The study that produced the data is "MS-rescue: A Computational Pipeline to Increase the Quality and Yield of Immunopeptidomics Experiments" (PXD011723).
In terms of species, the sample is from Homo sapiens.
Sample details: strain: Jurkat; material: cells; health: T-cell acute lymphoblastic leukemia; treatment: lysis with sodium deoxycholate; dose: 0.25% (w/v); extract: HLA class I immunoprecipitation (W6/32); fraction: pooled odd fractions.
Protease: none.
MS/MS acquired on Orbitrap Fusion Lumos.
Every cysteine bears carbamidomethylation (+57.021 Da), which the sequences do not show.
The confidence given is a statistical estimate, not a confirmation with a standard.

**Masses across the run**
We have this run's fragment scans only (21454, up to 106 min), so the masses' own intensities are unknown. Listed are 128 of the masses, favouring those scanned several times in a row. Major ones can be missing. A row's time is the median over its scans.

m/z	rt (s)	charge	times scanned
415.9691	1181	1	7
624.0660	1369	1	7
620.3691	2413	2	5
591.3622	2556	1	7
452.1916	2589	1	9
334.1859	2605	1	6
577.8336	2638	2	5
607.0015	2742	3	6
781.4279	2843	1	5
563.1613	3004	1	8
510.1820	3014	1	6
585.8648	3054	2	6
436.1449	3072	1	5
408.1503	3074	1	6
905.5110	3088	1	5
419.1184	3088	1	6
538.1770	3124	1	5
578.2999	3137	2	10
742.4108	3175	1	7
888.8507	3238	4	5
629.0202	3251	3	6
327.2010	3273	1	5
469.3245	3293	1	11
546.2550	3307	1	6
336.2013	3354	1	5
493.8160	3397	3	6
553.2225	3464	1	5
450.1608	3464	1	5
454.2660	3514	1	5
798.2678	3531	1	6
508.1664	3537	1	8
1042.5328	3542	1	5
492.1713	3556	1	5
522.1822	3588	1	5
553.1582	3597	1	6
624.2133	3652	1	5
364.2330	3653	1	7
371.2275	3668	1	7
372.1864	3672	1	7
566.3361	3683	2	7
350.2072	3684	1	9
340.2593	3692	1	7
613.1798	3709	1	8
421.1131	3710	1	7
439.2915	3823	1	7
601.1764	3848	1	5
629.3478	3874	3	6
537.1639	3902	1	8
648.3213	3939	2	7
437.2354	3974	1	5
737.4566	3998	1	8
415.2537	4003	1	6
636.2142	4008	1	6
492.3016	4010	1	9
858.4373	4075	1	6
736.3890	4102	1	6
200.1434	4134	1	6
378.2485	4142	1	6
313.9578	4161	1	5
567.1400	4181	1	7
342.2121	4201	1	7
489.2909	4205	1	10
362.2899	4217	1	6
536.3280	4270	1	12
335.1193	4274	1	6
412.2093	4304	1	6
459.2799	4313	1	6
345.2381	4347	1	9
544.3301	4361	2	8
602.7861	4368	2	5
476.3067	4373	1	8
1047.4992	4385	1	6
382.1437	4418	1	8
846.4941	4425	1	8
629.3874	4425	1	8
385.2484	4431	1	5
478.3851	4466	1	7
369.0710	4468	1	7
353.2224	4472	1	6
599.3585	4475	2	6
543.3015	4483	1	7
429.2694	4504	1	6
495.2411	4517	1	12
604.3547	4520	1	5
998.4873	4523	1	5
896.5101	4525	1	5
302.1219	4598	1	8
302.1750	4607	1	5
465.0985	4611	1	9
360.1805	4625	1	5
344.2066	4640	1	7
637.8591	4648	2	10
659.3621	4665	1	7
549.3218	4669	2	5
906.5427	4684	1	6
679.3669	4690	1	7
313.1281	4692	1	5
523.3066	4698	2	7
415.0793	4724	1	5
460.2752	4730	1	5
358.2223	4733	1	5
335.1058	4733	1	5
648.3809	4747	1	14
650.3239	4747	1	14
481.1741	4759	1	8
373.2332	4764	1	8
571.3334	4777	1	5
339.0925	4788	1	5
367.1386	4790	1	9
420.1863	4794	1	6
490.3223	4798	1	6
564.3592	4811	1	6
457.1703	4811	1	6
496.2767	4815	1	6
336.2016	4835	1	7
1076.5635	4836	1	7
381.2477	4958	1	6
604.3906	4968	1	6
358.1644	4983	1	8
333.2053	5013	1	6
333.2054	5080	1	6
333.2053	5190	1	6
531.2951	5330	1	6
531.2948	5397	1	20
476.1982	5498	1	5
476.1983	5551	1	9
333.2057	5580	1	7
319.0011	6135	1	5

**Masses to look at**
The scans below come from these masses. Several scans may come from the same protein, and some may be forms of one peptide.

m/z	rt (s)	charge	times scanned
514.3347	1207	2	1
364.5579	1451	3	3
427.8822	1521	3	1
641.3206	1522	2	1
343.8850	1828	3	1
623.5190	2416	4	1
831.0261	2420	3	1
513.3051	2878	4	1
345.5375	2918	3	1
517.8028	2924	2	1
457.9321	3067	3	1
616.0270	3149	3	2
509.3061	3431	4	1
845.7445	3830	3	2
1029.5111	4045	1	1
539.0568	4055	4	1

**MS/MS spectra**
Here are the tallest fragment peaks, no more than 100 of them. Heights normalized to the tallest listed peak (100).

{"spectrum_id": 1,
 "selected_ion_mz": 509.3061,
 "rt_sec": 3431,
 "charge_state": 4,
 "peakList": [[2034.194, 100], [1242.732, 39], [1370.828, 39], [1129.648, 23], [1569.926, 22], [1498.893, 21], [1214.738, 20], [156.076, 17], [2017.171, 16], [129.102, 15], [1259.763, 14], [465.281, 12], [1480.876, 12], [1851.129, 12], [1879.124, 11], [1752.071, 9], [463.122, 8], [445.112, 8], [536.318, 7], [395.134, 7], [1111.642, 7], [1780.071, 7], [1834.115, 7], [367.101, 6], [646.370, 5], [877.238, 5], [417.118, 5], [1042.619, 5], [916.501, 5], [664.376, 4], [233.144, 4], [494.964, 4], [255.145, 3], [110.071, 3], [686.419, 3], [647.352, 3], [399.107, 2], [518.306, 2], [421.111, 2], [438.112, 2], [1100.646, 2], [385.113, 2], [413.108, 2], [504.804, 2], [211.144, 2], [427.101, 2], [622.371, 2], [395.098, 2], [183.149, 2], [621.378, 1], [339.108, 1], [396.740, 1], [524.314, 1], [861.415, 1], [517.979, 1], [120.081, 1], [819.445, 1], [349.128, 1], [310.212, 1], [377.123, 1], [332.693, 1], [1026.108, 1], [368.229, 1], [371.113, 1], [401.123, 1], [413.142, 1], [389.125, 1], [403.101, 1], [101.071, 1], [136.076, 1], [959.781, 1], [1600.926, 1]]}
What it could be: {"VSRMRSVLISLKQAPLVH": "almost certain, 99%"}
Identified fragments:
- 156.08: y1
- 255.15: y2
- 368.23: y3
- 465.28: y4
- 233.14: y4^2
- 536.32: y5
- 664.38: y6
- 332.69: y6^2
- 396.74: y7^2
- 1042.62: b9
- 1129.65: b10
- 1242.73: b11
- 1370.83: b12
- 1498.89: b13
- 1569.93: b14
- 1780.07: b16
- 1879.12: b17
- 647.35: y6-NH3
- 1111.64: b10-H2O
- 1480.88: b13-H2O
- 1214.74: a11
- 1752.07: a16
- 1851.13: a17
- 504.80: p-H2O^4
- 2034.19: p
- 183.15: int(PL-CO)
- 211.14: int(PL)
- 310.21: int(PLV)
- 101.07: immonium Q
- 110.07: immonium H

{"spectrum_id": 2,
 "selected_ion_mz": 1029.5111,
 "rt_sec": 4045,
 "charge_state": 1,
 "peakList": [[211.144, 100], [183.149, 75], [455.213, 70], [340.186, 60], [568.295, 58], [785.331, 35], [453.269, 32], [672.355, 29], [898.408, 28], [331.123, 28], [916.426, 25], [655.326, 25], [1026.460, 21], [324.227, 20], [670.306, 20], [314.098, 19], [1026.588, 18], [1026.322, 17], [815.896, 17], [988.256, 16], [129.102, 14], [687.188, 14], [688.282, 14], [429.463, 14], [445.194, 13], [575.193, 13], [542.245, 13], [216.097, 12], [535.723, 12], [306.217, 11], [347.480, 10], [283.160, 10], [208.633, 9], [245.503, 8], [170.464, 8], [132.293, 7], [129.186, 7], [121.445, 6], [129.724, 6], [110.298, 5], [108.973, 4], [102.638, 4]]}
What it could be: {"LPIEDSQDL": "almost certain, 99%"}
Identified fragments:
- 916.43: y8
- 211.14: b2
- 324.23: b3
- 453.27: b4
- 568.30: b5
- 655.33: b6
- 898.41: b8
- 445.19: y4-NH3
- 183.15: a2
- 216.10: int(SQ)
- 331.12: int(DSQ)
- 340.19: int(PIE)
- 455.21: int(PIED)
- 542.25: int(PIEDS)
- 670.31: int(PIEDSQ)

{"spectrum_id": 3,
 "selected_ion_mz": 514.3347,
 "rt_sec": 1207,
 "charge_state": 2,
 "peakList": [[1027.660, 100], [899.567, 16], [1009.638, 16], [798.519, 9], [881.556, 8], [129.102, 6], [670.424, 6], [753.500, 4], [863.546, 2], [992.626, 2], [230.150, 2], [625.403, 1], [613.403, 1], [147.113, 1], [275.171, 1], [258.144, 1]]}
What it could be: {"KTKGPLKQK": "almost certain, 99%"}
Identified fragments:
- 147.11: y1
- 275.17: y2
- 613.40: y5
- 670.42: y6
- 798.52: y7
- 899.57: y8
- 230.15: b2
- 625.40: b6
- 753.50: b7
- 881.56: b8
- 129.10: y1-H2O
- 258.14: y2-NH3
- 863.55: b8-H2O
- 1027.66: p

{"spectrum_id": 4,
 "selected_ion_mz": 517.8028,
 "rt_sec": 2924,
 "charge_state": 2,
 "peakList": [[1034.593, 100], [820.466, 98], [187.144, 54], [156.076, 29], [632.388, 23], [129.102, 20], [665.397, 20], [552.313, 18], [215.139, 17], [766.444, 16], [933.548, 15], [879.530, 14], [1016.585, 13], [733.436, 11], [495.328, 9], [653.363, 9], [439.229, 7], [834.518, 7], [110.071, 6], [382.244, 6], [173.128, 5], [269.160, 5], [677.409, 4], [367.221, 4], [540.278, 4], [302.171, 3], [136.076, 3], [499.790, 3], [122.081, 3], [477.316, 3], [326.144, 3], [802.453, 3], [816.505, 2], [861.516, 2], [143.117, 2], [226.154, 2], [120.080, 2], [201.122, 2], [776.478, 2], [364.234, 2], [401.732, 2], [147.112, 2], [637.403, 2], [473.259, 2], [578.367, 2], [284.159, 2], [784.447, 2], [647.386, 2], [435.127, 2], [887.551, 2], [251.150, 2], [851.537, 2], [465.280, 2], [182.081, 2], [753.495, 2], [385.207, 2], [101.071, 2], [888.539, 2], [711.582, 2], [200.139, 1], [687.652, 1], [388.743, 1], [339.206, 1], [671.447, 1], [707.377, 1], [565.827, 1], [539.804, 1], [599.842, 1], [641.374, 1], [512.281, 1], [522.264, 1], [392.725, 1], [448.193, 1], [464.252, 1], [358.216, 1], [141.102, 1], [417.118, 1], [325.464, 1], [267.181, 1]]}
What it could be: {"TLSTHLLIH": "almost certain, 99%"}
Identified fragments:
- 156.08: y1
- 269.16: y2
- 382.24: y3
- 495.33: y4
- 632.39: y5
- 733.44: y6
- 367.22: y6^2
- 820.47: y7
- 933.55: y8
- 215.14: b2
- 302.17: b3
- 540.28: b5
- 653.36: b6
- 766.44: b7
- 879.53: b8
- 251.15: y2-H2O
- 364.23: y3-H2O
- 477.32: y4-H2O
- 358.22: y6-H2O^2
- 802.45: y7-H2O
- 401.73: y7-H2O^2
- 284.16: b3-H2O
- 385.21: b4-H2O
- 522.26: b5-H2O
- 861.52: b8-H2O
- 187.14: a2
- 512.28: a5
- 851.54: a8
- 1034.59: p
- 173.13: int(LS-CO)
- 201.12: int(LS)
- 326.14: int(STH)
- 439.23: int(LSTH)
- 465.28: int(THLL)
- 110.07: immonium H

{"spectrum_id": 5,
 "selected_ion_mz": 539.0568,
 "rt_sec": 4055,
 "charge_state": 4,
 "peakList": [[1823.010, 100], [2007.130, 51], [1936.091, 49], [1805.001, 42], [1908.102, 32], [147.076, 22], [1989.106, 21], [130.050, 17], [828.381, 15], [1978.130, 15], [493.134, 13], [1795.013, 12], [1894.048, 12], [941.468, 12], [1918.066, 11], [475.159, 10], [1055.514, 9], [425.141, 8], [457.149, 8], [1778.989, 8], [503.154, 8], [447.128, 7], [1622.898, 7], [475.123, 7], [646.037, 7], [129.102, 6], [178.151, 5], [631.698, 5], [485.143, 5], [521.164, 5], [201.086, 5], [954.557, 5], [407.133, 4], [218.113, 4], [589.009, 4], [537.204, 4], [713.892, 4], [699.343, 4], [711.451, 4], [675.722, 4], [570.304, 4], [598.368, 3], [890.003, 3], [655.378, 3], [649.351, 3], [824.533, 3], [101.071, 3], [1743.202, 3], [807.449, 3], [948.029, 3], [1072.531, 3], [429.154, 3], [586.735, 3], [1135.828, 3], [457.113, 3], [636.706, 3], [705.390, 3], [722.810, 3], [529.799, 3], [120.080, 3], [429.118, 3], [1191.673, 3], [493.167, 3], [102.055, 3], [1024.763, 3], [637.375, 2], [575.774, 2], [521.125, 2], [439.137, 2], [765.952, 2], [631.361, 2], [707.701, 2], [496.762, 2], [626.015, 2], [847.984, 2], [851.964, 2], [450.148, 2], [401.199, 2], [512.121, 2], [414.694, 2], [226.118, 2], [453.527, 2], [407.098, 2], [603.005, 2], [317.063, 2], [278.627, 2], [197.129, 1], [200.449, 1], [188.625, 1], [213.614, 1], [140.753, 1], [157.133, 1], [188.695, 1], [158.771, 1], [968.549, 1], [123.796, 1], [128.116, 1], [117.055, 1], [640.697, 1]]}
What it could be: {"AIRNDEELNKLLGRVTIAQ": "almost certain, 99%"}
Identified fragments:
- 147.08: y1
- 218.11: y2
- 570.30: b5
- 699.34: b6
- 828.38: b7
- 414.69: b7^2
- 941.47: b8
- 1055.51: b9
- 705.39: b12^2
- 1622.90: b14
- 1823.01: b16
- 1936.09: b17
- 968.55: b17^2
- 646.04: b17^3
- 2007.13: b18
- 130.05: y1-NH3
- 201.09: y2-NH3
- 1805.00: b16-H2O
- 1918.07: b17-H2O
- 1989.11: b18-H2O
- 157.13: a2
- 1795.01: a16
- 1908.10: a17
- 101.07: immonium Q
- 102.06: immonium E

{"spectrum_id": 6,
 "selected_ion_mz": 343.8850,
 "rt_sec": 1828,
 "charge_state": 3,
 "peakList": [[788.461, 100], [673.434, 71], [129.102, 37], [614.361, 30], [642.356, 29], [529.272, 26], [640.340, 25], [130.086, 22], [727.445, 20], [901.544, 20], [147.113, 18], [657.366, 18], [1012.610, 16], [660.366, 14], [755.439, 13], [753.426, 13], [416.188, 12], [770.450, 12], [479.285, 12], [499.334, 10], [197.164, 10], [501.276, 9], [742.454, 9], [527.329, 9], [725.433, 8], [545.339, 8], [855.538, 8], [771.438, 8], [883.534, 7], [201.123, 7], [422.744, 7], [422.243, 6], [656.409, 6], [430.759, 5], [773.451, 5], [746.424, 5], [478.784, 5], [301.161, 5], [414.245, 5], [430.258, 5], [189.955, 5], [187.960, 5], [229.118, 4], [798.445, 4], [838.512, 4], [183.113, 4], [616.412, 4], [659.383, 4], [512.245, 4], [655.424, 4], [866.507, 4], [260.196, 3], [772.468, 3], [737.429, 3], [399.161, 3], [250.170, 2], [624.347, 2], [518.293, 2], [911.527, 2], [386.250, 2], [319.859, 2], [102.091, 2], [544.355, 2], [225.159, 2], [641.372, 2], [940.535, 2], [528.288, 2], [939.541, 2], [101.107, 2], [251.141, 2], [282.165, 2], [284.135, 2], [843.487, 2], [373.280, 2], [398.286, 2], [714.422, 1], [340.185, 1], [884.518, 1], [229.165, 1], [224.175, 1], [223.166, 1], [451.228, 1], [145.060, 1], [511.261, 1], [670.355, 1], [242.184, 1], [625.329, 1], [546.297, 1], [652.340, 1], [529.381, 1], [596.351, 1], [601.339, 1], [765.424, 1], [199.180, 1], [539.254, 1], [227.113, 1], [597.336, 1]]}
What it could be: {"KLDGSRLIK": "almost certain, 98%"}
Identified fragments:
- 147.11: y1
- 260.20: y2
- 373.28: y3
- 529.38: y4
- 616.41: y5
- 673.43: y6
- 788.46: y7
- 901.54: y8
- 242.18: b2
- 657.37: b6
- 770.45: b7
- 883.53: b8
- 129.10: y1-H2O
- 130.09: y1-NH3
- 655.42: y6-H2O
- 656.41: y6-NH3
- 771.44: y7-NH3
- 884.52: y8-NH3
- 224.18: b2-H2O
- 225.16: b2-NH3
- 340.19: b3-NH3
- 640.34: b6-NH3
- 753.43: b7-NH3
- 866.51: b8-NH3
- 101.11: a1
- 742.45: a7
- 855.54: a8
- 145.06: int(GS)
- 201.12: int(LD-CO)
- 229.12: int(LD)
- 301.16: int(GSR)
- 414.25: int(GSRL)
- 416.19: int(DGSR)

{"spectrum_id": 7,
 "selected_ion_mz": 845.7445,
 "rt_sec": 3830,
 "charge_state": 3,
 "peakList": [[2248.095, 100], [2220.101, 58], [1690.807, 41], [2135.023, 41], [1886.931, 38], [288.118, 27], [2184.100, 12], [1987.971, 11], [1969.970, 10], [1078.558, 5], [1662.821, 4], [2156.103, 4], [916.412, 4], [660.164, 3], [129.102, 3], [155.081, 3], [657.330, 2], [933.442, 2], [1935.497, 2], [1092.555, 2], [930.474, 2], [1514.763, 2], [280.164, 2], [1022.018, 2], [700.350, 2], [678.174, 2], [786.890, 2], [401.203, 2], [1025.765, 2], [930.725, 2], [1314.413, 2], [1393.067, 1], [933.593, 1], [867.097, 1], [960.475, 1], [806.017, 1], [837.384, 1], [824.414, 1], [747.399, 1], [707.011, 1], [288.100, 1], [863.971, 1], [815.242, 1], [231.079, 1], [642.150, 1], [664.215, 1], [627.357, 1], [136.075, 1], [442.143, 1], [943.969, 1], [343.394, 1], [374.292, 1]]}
What it could be: {"AASRSQAEDVRVEGSFPVTM[+15.9949]LPGD": "highly likely, 90%"}
Identified fragments:
- 288.12: y3
- 401.20: y4
- 916.41: b9
- 700.35: b13^2
- 1690.81: b16
- 1886.93: b18
- 943.97: b18^2
- 1987.97: b19
- 2135.02: b20
- 2248.10: b21
- 1969.97: b19-H2O
- 2184.10: b21-CH4SO
- 1662.82: a16
- 2220.10: a21
- 824.41: p-CH4SO^3
- 155.08: int(PG)

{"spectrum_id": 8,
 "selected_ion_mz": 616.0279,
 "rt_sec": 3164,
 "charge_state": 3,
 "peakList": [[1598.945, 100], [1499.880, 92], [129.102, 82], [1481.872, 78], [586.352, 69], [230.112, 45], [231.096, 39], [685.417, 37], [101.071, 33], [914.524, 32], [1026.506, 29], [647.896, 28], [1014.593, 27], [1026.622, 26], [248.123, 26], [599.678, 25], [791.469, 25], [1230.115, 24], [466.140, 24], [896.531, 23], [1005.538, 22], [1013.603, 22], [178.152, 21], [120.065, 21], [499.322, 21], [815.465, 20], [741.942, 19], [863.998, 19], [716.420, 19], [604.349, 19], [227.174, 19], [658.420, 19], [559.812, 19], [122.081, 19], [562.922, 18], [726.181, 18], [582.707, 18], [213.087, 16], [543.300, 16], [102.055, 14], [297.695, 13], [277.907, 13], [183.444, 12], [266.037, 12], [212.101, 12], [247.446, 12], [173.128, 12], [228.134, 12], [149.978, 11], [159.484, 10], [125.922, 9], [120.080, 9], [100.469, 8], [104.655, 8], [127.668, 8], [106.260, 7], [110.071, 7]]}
What it could be: no reliable match

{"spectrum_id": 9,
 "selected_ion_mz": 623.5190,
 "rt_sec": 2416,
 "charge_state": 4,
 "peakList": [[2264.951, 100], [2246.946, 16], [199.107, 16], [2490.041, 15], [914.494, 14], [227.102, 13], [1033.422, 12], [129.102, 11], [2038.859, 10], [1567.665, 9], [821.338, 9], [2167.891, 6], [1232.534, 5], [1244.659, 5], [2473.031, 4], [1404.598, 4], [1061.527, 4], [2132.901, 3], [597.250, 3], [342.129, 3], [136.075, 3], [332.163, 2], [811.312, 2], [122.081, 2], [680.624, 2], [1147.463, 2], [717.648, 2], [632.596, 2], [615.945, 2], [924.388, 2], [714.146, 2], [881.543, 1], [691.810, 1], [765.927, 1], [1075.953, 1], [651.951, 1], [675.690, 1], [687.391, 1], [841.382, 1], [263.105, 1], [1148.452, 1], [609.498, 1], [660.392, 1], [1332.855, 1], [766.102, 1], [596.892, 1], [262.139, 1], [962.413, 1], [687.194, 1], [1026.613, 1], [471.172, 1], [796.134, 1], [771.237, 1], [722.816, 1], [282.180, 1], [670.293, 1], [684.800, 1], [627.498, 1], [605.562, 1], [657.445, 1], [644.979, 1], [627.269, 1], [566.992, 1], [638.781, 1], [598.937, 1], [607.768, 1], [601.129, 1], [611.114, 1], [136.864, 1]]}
What it could be: {"PEPEDENLYEKNPDSHGYDKD": "almost certain, 99%"}
Identified fragments:
- 262.14: y2
- 597.25: y5
- 821.34: y7
- 1033.42: y9
- 1147.46: y10
- 1404.60: y12
- 1567.67: y13
- 598.94: y15^3
- 962.41: y16^2
- 2038.86: y17
- 2167.89: y18
- 2264.95: y19
- 566.99: y19^4
- 227.10: b2
- 811.31: b7
- 924.39: b8
- 1075.95: y18-NH3^2
- 2246.95: y19-H2O
- 199.11: a2
- 342.13: int(PED)
- 471.17: int(EPED)
- 136.08: immonium Y

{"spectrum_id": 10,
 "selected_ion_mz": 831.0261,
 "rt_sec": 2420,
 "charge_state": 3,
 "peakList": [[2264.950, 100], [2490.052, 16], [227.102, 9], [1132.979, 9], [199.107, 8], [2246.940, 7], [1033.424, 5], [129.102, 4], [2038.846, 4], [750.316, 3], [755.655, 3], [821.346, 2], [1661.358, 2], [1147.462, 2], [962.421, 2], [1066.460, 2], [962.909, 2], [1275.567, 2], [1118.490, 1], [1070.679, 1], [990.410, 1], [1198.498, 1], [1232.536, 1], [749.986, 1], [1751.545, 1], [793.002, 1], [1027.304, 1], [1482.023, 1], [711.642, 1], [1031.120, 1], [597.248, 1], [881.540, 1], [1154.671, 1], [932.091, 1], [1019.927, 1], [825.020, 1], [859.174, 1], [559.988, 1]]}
Same neutral mass as scan 9, at another charge and at about the same time. The peaks in common include scan 9's b2, y5, y7, y9, y10, y16^2, y17 and y19.
What it could be: {"PEPEDENLYEKNPDSHGYDKD": "highly likely, 90%"}
Identified fragments:
- 597.25: y5
- 821.35: y7
- 1033.42: y9
- 1147.46: y10
- 1275.57: y11
- 962.42: y16^2
- 2038.85: y17
- 1019.93: y17^2
- 2264.95: y19
- 1132.98: y19^2
- 755.66: y19^3
- 227.10: b2
- 2246.94: y19-H2O
- 1198.50: b10-H2O
- 199.11: a2
- 825.02: p-H2O^3

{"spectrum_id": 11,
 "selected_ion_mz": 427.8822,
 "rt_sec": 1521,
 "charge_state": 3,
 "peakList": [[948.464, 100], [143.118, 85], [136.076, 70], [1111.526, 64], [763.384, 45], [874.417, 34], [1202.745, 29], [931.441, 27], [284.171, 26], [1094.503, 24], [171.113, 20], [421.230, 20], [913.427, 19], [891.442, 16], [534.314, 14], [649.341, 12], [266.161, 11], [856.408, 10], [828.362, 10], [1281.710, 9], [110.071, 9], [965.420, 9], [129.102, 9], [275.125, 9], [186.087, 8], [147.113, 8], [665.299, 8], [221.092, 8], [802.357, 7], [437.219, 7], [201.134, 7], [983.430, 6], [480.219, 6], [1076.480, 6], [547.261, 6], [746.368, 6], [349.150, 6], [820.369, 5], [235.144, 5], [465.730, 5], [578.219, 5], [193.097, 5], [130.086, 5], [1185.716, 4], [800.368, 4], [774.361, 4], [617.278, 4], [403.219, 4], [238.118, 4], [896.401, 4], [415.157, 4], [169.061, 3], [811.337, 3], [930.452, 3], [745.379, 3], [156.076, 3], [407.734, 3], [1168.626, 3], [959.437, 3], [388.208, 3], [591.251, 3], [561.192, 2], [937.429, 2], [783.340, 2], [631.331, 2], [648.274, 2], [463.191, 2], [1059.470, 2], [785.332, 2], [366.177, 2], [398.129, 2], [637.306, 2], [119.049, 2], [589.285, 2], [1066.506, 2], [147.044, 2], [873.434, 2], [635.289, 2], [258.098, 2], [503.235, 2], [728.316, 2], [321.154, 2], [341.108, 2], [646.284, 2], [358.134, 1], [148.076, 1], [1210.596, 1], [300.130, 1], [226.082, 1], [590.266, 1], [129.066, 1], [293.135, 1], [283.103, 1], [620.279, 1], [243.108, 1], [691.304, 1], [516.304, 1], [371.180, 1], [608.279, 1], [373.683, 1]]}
What it could be: {"AVYGQNDIHHK": "almost certain, 99%"}
Identified fragments:
- 147.11: y1
- 284.17: y2
- 421.23: y3
- 534.31: y4
- 649.34: y5
- 763.38: y6
- 891.44: y7
- 948.46: y8
- 1111.53: y9
- 371.18: y9^3
- 1210.60: y10
- 171.11: b2
- 129.10: y1-H2O
- 130.09: y1-NH3
- 266.16: y2-H2O
- 403.22: y3-H2O
- 516.30: y4-H2O
- 631.33: y5-H2O
- 745.38: y6-H2O
- 373.68: y6-NH3^2
- 873.43: y7-H2O
- 874.42: y7-NH3
- 437.22: y7-H2O^2
- 930.45: y8-H2O
- 931.44: y8-NH3
- 465.73: y8-H2O^2
- 1094.50: y9-NH3
- 547.26: y9-H2O^2
- 143.12: a2
- 186.09: int(GQ)
- 193.10: int(YG-CO)
- 221.09: int(YG)
- 243.11: int(QN)
- 275.13: int(HH)
- 300.13: int(GQN)
- 349.15: int(YGQ)
- 358.13: int(QND)
- 366.18: int(DIH)
- 388.21: int(IHH)
- 415.16: int(GQND)
- 463.19: int(YGQN)
- 480.22: int(NDIH)
- 503.24: int(DIHH)
- 110.07: immonium H
- 136.08: immonium Y

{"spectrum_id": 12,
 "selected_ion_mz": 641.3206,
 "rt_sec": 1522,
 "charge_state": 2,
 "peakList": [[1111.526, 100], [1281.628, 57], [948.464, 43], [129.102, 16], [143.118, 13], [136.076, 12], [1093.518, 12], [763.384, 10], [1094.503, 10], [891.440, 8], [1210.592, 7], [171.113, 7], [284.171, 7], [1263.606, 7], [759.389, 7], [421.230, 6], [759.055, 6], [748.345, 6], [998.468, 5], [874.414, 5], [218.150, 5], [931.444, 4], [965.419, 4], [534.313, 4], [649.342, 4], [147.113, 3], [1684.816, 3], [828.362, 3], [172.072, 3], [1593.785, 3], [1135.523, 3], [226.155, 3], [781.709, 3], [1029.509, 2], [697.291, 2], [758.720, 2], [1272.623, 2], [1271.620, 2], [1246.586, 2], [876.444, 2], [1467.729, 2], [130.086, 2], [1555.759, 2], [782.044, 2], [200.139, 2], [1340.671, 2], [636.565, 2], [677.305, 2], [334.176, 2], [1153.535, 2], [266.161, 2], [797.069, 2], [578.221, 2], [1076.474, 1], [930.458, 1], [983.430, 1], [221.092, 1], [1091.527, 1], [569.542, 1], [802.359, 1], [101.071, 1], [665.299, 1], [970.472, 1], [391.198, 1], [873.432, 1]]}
Same neutral mass as scan 11, at another charge and at about the same time. Shared peaks include that scan's y3, y4, y5, y6, y7, y8, y9 and y10.
What it could be: {"AVYGQNDIHHK": "almost certain, 99%"}
Identified fragments:
- 147.11: y1
- 284.17: y2
- 421.23: y3
- 534.31: y4
- 649.34: y5
- 763.38: y6
- 891.44: y7
- 948.46: y8
- 1111.53: y9
- 1210.59: y10
- 171.11: b2
- 334.18: b3
- 391.20: b4
- 998.47: b9
- 1135.52: b10
- 129.10: y1-H2O
- 130.09: y1-NH3
- 266.16: y2-H2O
- 873.43: y7-H2O
- 874.41: y7-NH3
- 930.46: y8-H2O
- 931.44: y8-NH3
- 1093.52: y9-H2O
- 1094.50: y9-NH3
- 143.12: a2
- 970.47: a9
- 1281.63: p
- 221.09: int(YG)
- 101.07: immonium Q
- 136.08: immonium Y

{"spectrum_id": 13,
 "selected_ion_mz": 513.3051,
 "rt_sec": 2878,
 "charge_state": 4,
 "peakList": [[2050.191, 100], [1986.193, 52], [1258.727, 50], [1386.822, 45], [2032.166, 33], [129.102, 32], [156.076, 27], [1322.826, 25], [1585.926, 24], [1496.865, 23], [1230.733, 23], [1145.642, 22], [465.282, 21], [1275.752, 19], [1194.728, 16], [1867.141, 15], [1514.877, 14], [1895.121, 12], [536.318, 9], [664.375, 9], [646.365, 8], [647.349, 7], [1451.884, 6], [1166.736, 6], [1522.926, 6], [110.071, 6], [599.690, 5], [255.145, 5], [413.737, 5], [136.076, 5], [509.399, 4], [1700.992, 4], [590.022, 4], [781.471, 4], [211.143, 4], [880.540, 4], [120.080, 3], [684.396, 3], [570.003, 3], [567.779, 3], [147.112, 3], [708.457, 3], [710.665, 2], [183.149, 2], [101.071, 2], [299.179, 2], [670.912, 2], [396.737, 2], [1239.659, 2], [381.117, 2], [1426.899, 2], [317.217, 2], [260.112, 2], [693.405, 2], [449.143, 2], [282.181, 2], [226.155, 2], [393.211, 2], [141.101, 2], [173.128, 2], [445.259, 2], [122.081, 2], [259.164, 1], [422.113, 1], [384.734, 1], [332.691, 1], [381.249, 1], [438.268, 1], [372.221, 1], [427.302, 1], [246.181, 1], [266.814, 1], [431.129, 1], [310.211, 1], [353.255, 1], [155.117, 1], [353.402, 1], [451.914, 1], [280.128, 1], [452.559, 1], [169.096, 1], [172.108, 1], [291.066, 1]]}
Against scan 1, this peptide measures about 16.00 Da heavier. Recurring here: scan 1's y1, y2, y4, y5, y6, y6^2 and y7^2. Moved by the same mass: that scan's b10 to 1145.64, b11 to 1258.73, b12 to 1386.82, b13 to 1514.88, b14 to 1585.93.
What it could be: {"VSRM[+15.9949]RSVLISLKQAPLVH": "highly likely, 90%"}
Identified fragments:
- 156.08: y1
- 255.15: y2
- 465.28: y4
- 536.32: y5
- 664.38: y6
- 332.69: y6^2
- 396.74: y7^2
- 570.00: y15^3
- 172.11: b3^2
- 1145.64: b10
- 1258.73: b11
- 1386.82: b12
- 1514.88: b13
- 1585.93: b14
- 1895.12: b17
- 647.35: y6-NH3
- 169.10: b2-H2O
- 1194.73: b11-CH4SO
- 1322.83: b12-CH4SO
- 1496.87: b13-H2O
- 1230.73: a11
- 2050.19: p
- 282.18: int(APL)
- 310.21: int(PLV)
- 381.25: int(APLV)
- 101.07: immonium Q
- 110.07: immonium H

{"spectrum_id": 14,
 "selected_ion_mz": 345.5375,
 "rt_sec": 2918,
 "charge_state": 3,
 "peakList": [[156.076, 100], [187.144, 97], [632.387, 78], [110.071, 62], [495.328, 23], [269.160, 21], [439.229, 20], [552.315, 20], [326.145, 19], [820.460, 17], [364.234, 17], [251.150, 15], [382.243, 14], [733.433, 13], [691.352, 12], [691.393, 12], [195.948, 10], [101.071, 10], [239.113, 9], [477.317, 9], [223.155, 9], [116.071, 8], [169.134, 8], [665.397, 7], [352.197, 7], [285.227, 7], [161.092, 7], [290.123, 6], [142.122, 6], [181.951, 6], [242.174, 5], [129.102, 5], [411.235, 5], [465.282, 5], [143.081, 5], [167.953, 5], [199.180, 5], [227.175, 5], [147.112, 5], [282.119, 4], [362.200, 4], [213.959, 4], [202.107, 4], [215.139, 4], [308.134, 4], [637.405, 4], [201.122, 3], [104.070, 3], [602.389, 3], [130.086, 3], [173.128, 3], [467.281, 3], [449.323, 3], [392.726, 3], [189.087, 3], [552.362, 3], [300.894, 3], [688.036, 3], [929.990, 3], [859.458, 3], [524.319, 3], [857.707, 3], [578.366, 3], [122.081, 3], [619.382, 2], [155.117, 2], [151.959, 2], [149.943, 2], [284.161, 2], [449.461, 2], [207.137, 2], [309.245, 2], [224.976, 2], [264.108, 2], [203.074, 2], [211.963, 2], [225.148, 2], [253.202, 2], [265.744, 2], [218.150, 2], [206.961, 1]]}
The same neutral mass as scan 4, at another charge and at about the same time. Shared peaks include scan 4's b2, y1, y2, y3, y4, y5, y6 and y7.
What it could be: {"TLSTHLLIH": "highly likely, 95%"}
Identified fragments:
- 156.08: y1
- 269.16: y2
- 382.24: y3
- 495.33: y4
- 632.39: y5
- 733.43: y6
- 820.46: y7
- 467.28: y8^2
- 215.14: b2
- 251.15: y2-H2O
- 364.23: y3-H2O
- 477.32: y4-H2O
- 284.16: b3-H2O
- 187.14: a2
- 161.09: int(ST-CO)
- 173.13: int(LS-CO)
- 189.09: int(ST)
- 199.18: int(LL-CO)
- 201.12: int(LS)
- 227.18: int(LL)
- 239.11: int(TH)
- 308.13: int(STH-H2O)
- 326.15: int(STH)
- 352.20: int(THL)
- 439.23: int(LSTH)
- 465.28: int(THLL)
- 110.07: immonium H

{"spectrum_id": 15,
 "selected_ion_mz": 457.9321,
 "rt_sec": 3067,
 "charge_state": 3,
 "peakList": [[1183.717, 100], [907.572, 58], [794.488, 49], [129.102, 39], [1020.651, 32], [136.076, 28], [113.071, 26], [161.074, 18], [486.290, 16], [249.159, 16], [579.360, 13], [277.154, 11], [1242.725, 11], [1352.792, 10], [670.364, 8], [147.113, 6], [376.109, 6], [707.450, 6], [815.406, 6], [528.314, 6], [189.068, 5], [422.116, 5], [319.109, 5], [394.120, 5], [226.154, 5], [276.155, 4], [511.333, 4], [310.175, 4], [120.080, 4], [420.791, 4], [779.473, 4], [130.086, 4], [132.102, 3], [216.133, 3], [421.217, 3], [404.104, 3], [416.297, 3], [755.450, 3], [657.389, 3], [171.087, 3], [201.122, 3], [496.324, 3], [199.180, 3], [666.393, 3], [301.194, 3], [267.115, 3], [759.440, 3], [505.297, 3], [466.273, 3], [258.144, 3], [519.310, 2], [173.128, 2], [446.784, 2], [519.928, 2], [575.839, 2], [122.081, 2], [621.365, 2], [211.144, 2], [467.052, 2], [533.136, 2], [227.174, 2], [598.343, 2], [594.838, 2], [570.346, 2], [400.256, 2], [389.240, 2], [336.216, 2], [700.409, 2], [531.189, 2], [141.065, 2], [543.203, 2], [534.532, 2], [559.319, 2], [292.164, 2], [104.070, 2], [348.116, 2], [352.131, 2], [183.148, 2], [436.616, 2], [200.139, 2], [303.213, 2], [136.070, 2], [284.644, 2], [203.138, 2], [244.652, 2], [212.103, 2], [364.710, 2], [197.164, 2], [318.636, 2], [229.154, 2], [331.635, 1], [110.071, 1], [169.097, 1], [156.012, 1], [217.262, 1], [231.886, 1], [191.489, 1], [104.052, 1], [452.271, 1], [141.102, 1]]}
What it could be: {"GMYLISKYIRK": "almost certain, 99%"}
Identified fragments:
- 147.11: y1
- 303.21: y2
- 416.30: y3
- 579.36: y4
- 707.45: y5
- 794.49: y6
- 907.57: y7
- 1020.65: y8
- 1183.72: y9
- 189.07: b2
- 352.13: b3
- 129.10: y1-H2O
- 130.09: y1-NH3
- 200.14: y3-NH3^2
- 161.07: a2
- 173.13: int(IS-CO)
- 199.18: int(LI-CO)
- 201.12: int(IS)
- 216.13: int(SK)
- 227.17: int(LI)
- 249.16: int(YL-CO)
- 277.15: int(YL)
- 292.16: int(KY)
- 104.05: immonium M
- 136.08: immonium Y

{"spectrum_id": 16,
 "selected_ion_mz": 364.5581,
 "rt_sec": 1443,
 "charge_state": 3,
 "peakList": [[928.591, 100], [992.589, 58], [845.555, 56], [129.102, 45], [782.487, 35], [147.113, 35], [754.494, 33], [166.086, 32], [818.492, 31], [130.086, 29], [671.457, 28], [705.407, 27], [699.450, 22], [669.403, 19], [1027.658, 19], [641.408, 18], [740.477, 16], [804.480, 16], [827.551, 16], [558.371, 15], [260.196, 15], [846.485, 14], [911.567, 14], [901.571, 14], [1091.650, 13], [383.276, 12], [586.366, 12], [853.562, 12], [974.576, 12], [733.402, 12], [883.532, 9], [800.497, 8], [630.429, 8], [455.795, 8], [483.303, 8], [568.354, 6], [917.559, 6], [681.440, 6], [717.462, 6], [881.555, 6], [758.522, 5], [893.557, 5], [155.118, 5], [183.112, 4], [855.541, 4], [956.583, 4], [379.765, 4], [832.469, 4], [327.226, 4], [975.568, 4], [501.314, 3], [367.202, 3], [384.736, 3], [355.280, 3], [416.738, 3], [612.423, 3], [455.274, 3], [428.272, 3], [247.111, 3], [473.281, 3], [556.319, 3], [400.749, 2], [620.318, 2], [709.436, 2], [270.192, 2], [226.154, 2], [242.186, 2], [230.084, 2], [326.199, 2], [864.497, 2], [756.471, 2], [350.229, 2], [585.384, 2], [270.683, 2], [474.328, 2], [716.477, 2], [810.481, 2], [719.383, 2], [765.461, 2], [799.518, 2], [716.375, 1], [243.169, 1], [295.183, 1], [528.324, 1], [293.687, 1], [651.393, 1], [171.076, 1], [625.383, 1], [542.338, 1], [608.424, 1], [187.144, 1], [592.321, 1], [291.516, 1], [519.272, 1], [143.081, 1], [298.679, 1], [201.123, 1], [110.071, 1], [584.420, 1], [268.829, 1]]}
What it could be: {"VM[+15.9949]SKRTILK": "almost certain, 99%"}
Identified fragments:
- 147.11: y1
- 260.20: y2
- 187.14: y3^2
- 474.33: y4
- 630.43: y5
- 758.52: y6
- 379.77: y6^2
- 845.56: y7
- 992.59: y8
- 247.11: b2
- 719.38: b6
- 832.47: b7
- 416.74: b7^2
- 473.28: b8^2
- 129.10: y1-H2O
- 130.09: y1-NH3
- 242.19: y2-H2O
- 243.17: y2-NH3
- 612.42: y5-H2O
- 827.55: y7-H2O
- 928.59: y8-CH4SO
- 974.58: y8-H2O
- 975.57: y8-NH3
- 183.11: b2-CH4SO
- 881.56: b8-CH4SO
- 804.48: a7
- 519.27: int(M[+15.9949]SKR)

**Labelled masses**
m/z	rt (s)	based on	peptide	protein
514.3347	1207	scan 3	KTKGPLKQK	PTTG1
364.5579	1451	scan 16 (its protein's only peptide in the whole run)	VM[+15.9949]SKRTILK	MRPL42 (rests on one peptide)
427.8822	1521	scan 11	AVYGQNDIHHK	G3BP2
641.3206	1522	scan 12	AVYGQNDIHHK	G3BP2
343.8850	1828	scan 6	KLDGSRLIK	RPS7
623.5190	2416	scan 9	PEPEDENLYEKNPDSHGYDKD	NDUFB11
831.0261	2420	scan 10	PEPEDENLYEKNPDSHGYDKD	NDUFB11
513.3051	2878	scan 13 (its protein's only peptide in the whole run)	VSRM[+15.9949]RSVLISLKQAPLVH	CLTA (rests on one peptide)
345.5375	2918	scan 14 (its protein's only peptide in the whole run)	TLSTHLLIH	GFI1 (or a close relative) (rests on one peptide)
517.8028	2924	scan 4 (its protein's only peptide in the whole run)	TLSTHLLIH	GFI1 (or a close relative) (rests on one peptide)
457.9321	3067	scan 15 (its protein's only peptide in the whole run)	GMYLISKYIRK	ASNS (rests on one peptide)
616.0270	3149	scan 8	unknown	-
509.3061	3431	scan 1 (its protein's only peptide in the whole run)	VSRMRSVLISLKQAPLVH	CLTA (rests on one peptide)
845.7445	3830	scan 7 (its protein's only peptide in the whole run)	AASRSQAEDVRVEGSFPVTM[+15.9949]LPGD	IDH3B (rests on one peptide)
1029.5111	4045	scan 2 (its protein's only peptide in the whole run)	LPIEDSQDL	CLSPN (rests on one peptide)
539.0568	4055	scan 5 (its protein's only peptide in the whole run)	AIRNDEELNKLLGRVTIAQ	H2AC6 (or a close relative) (rests on one peptide)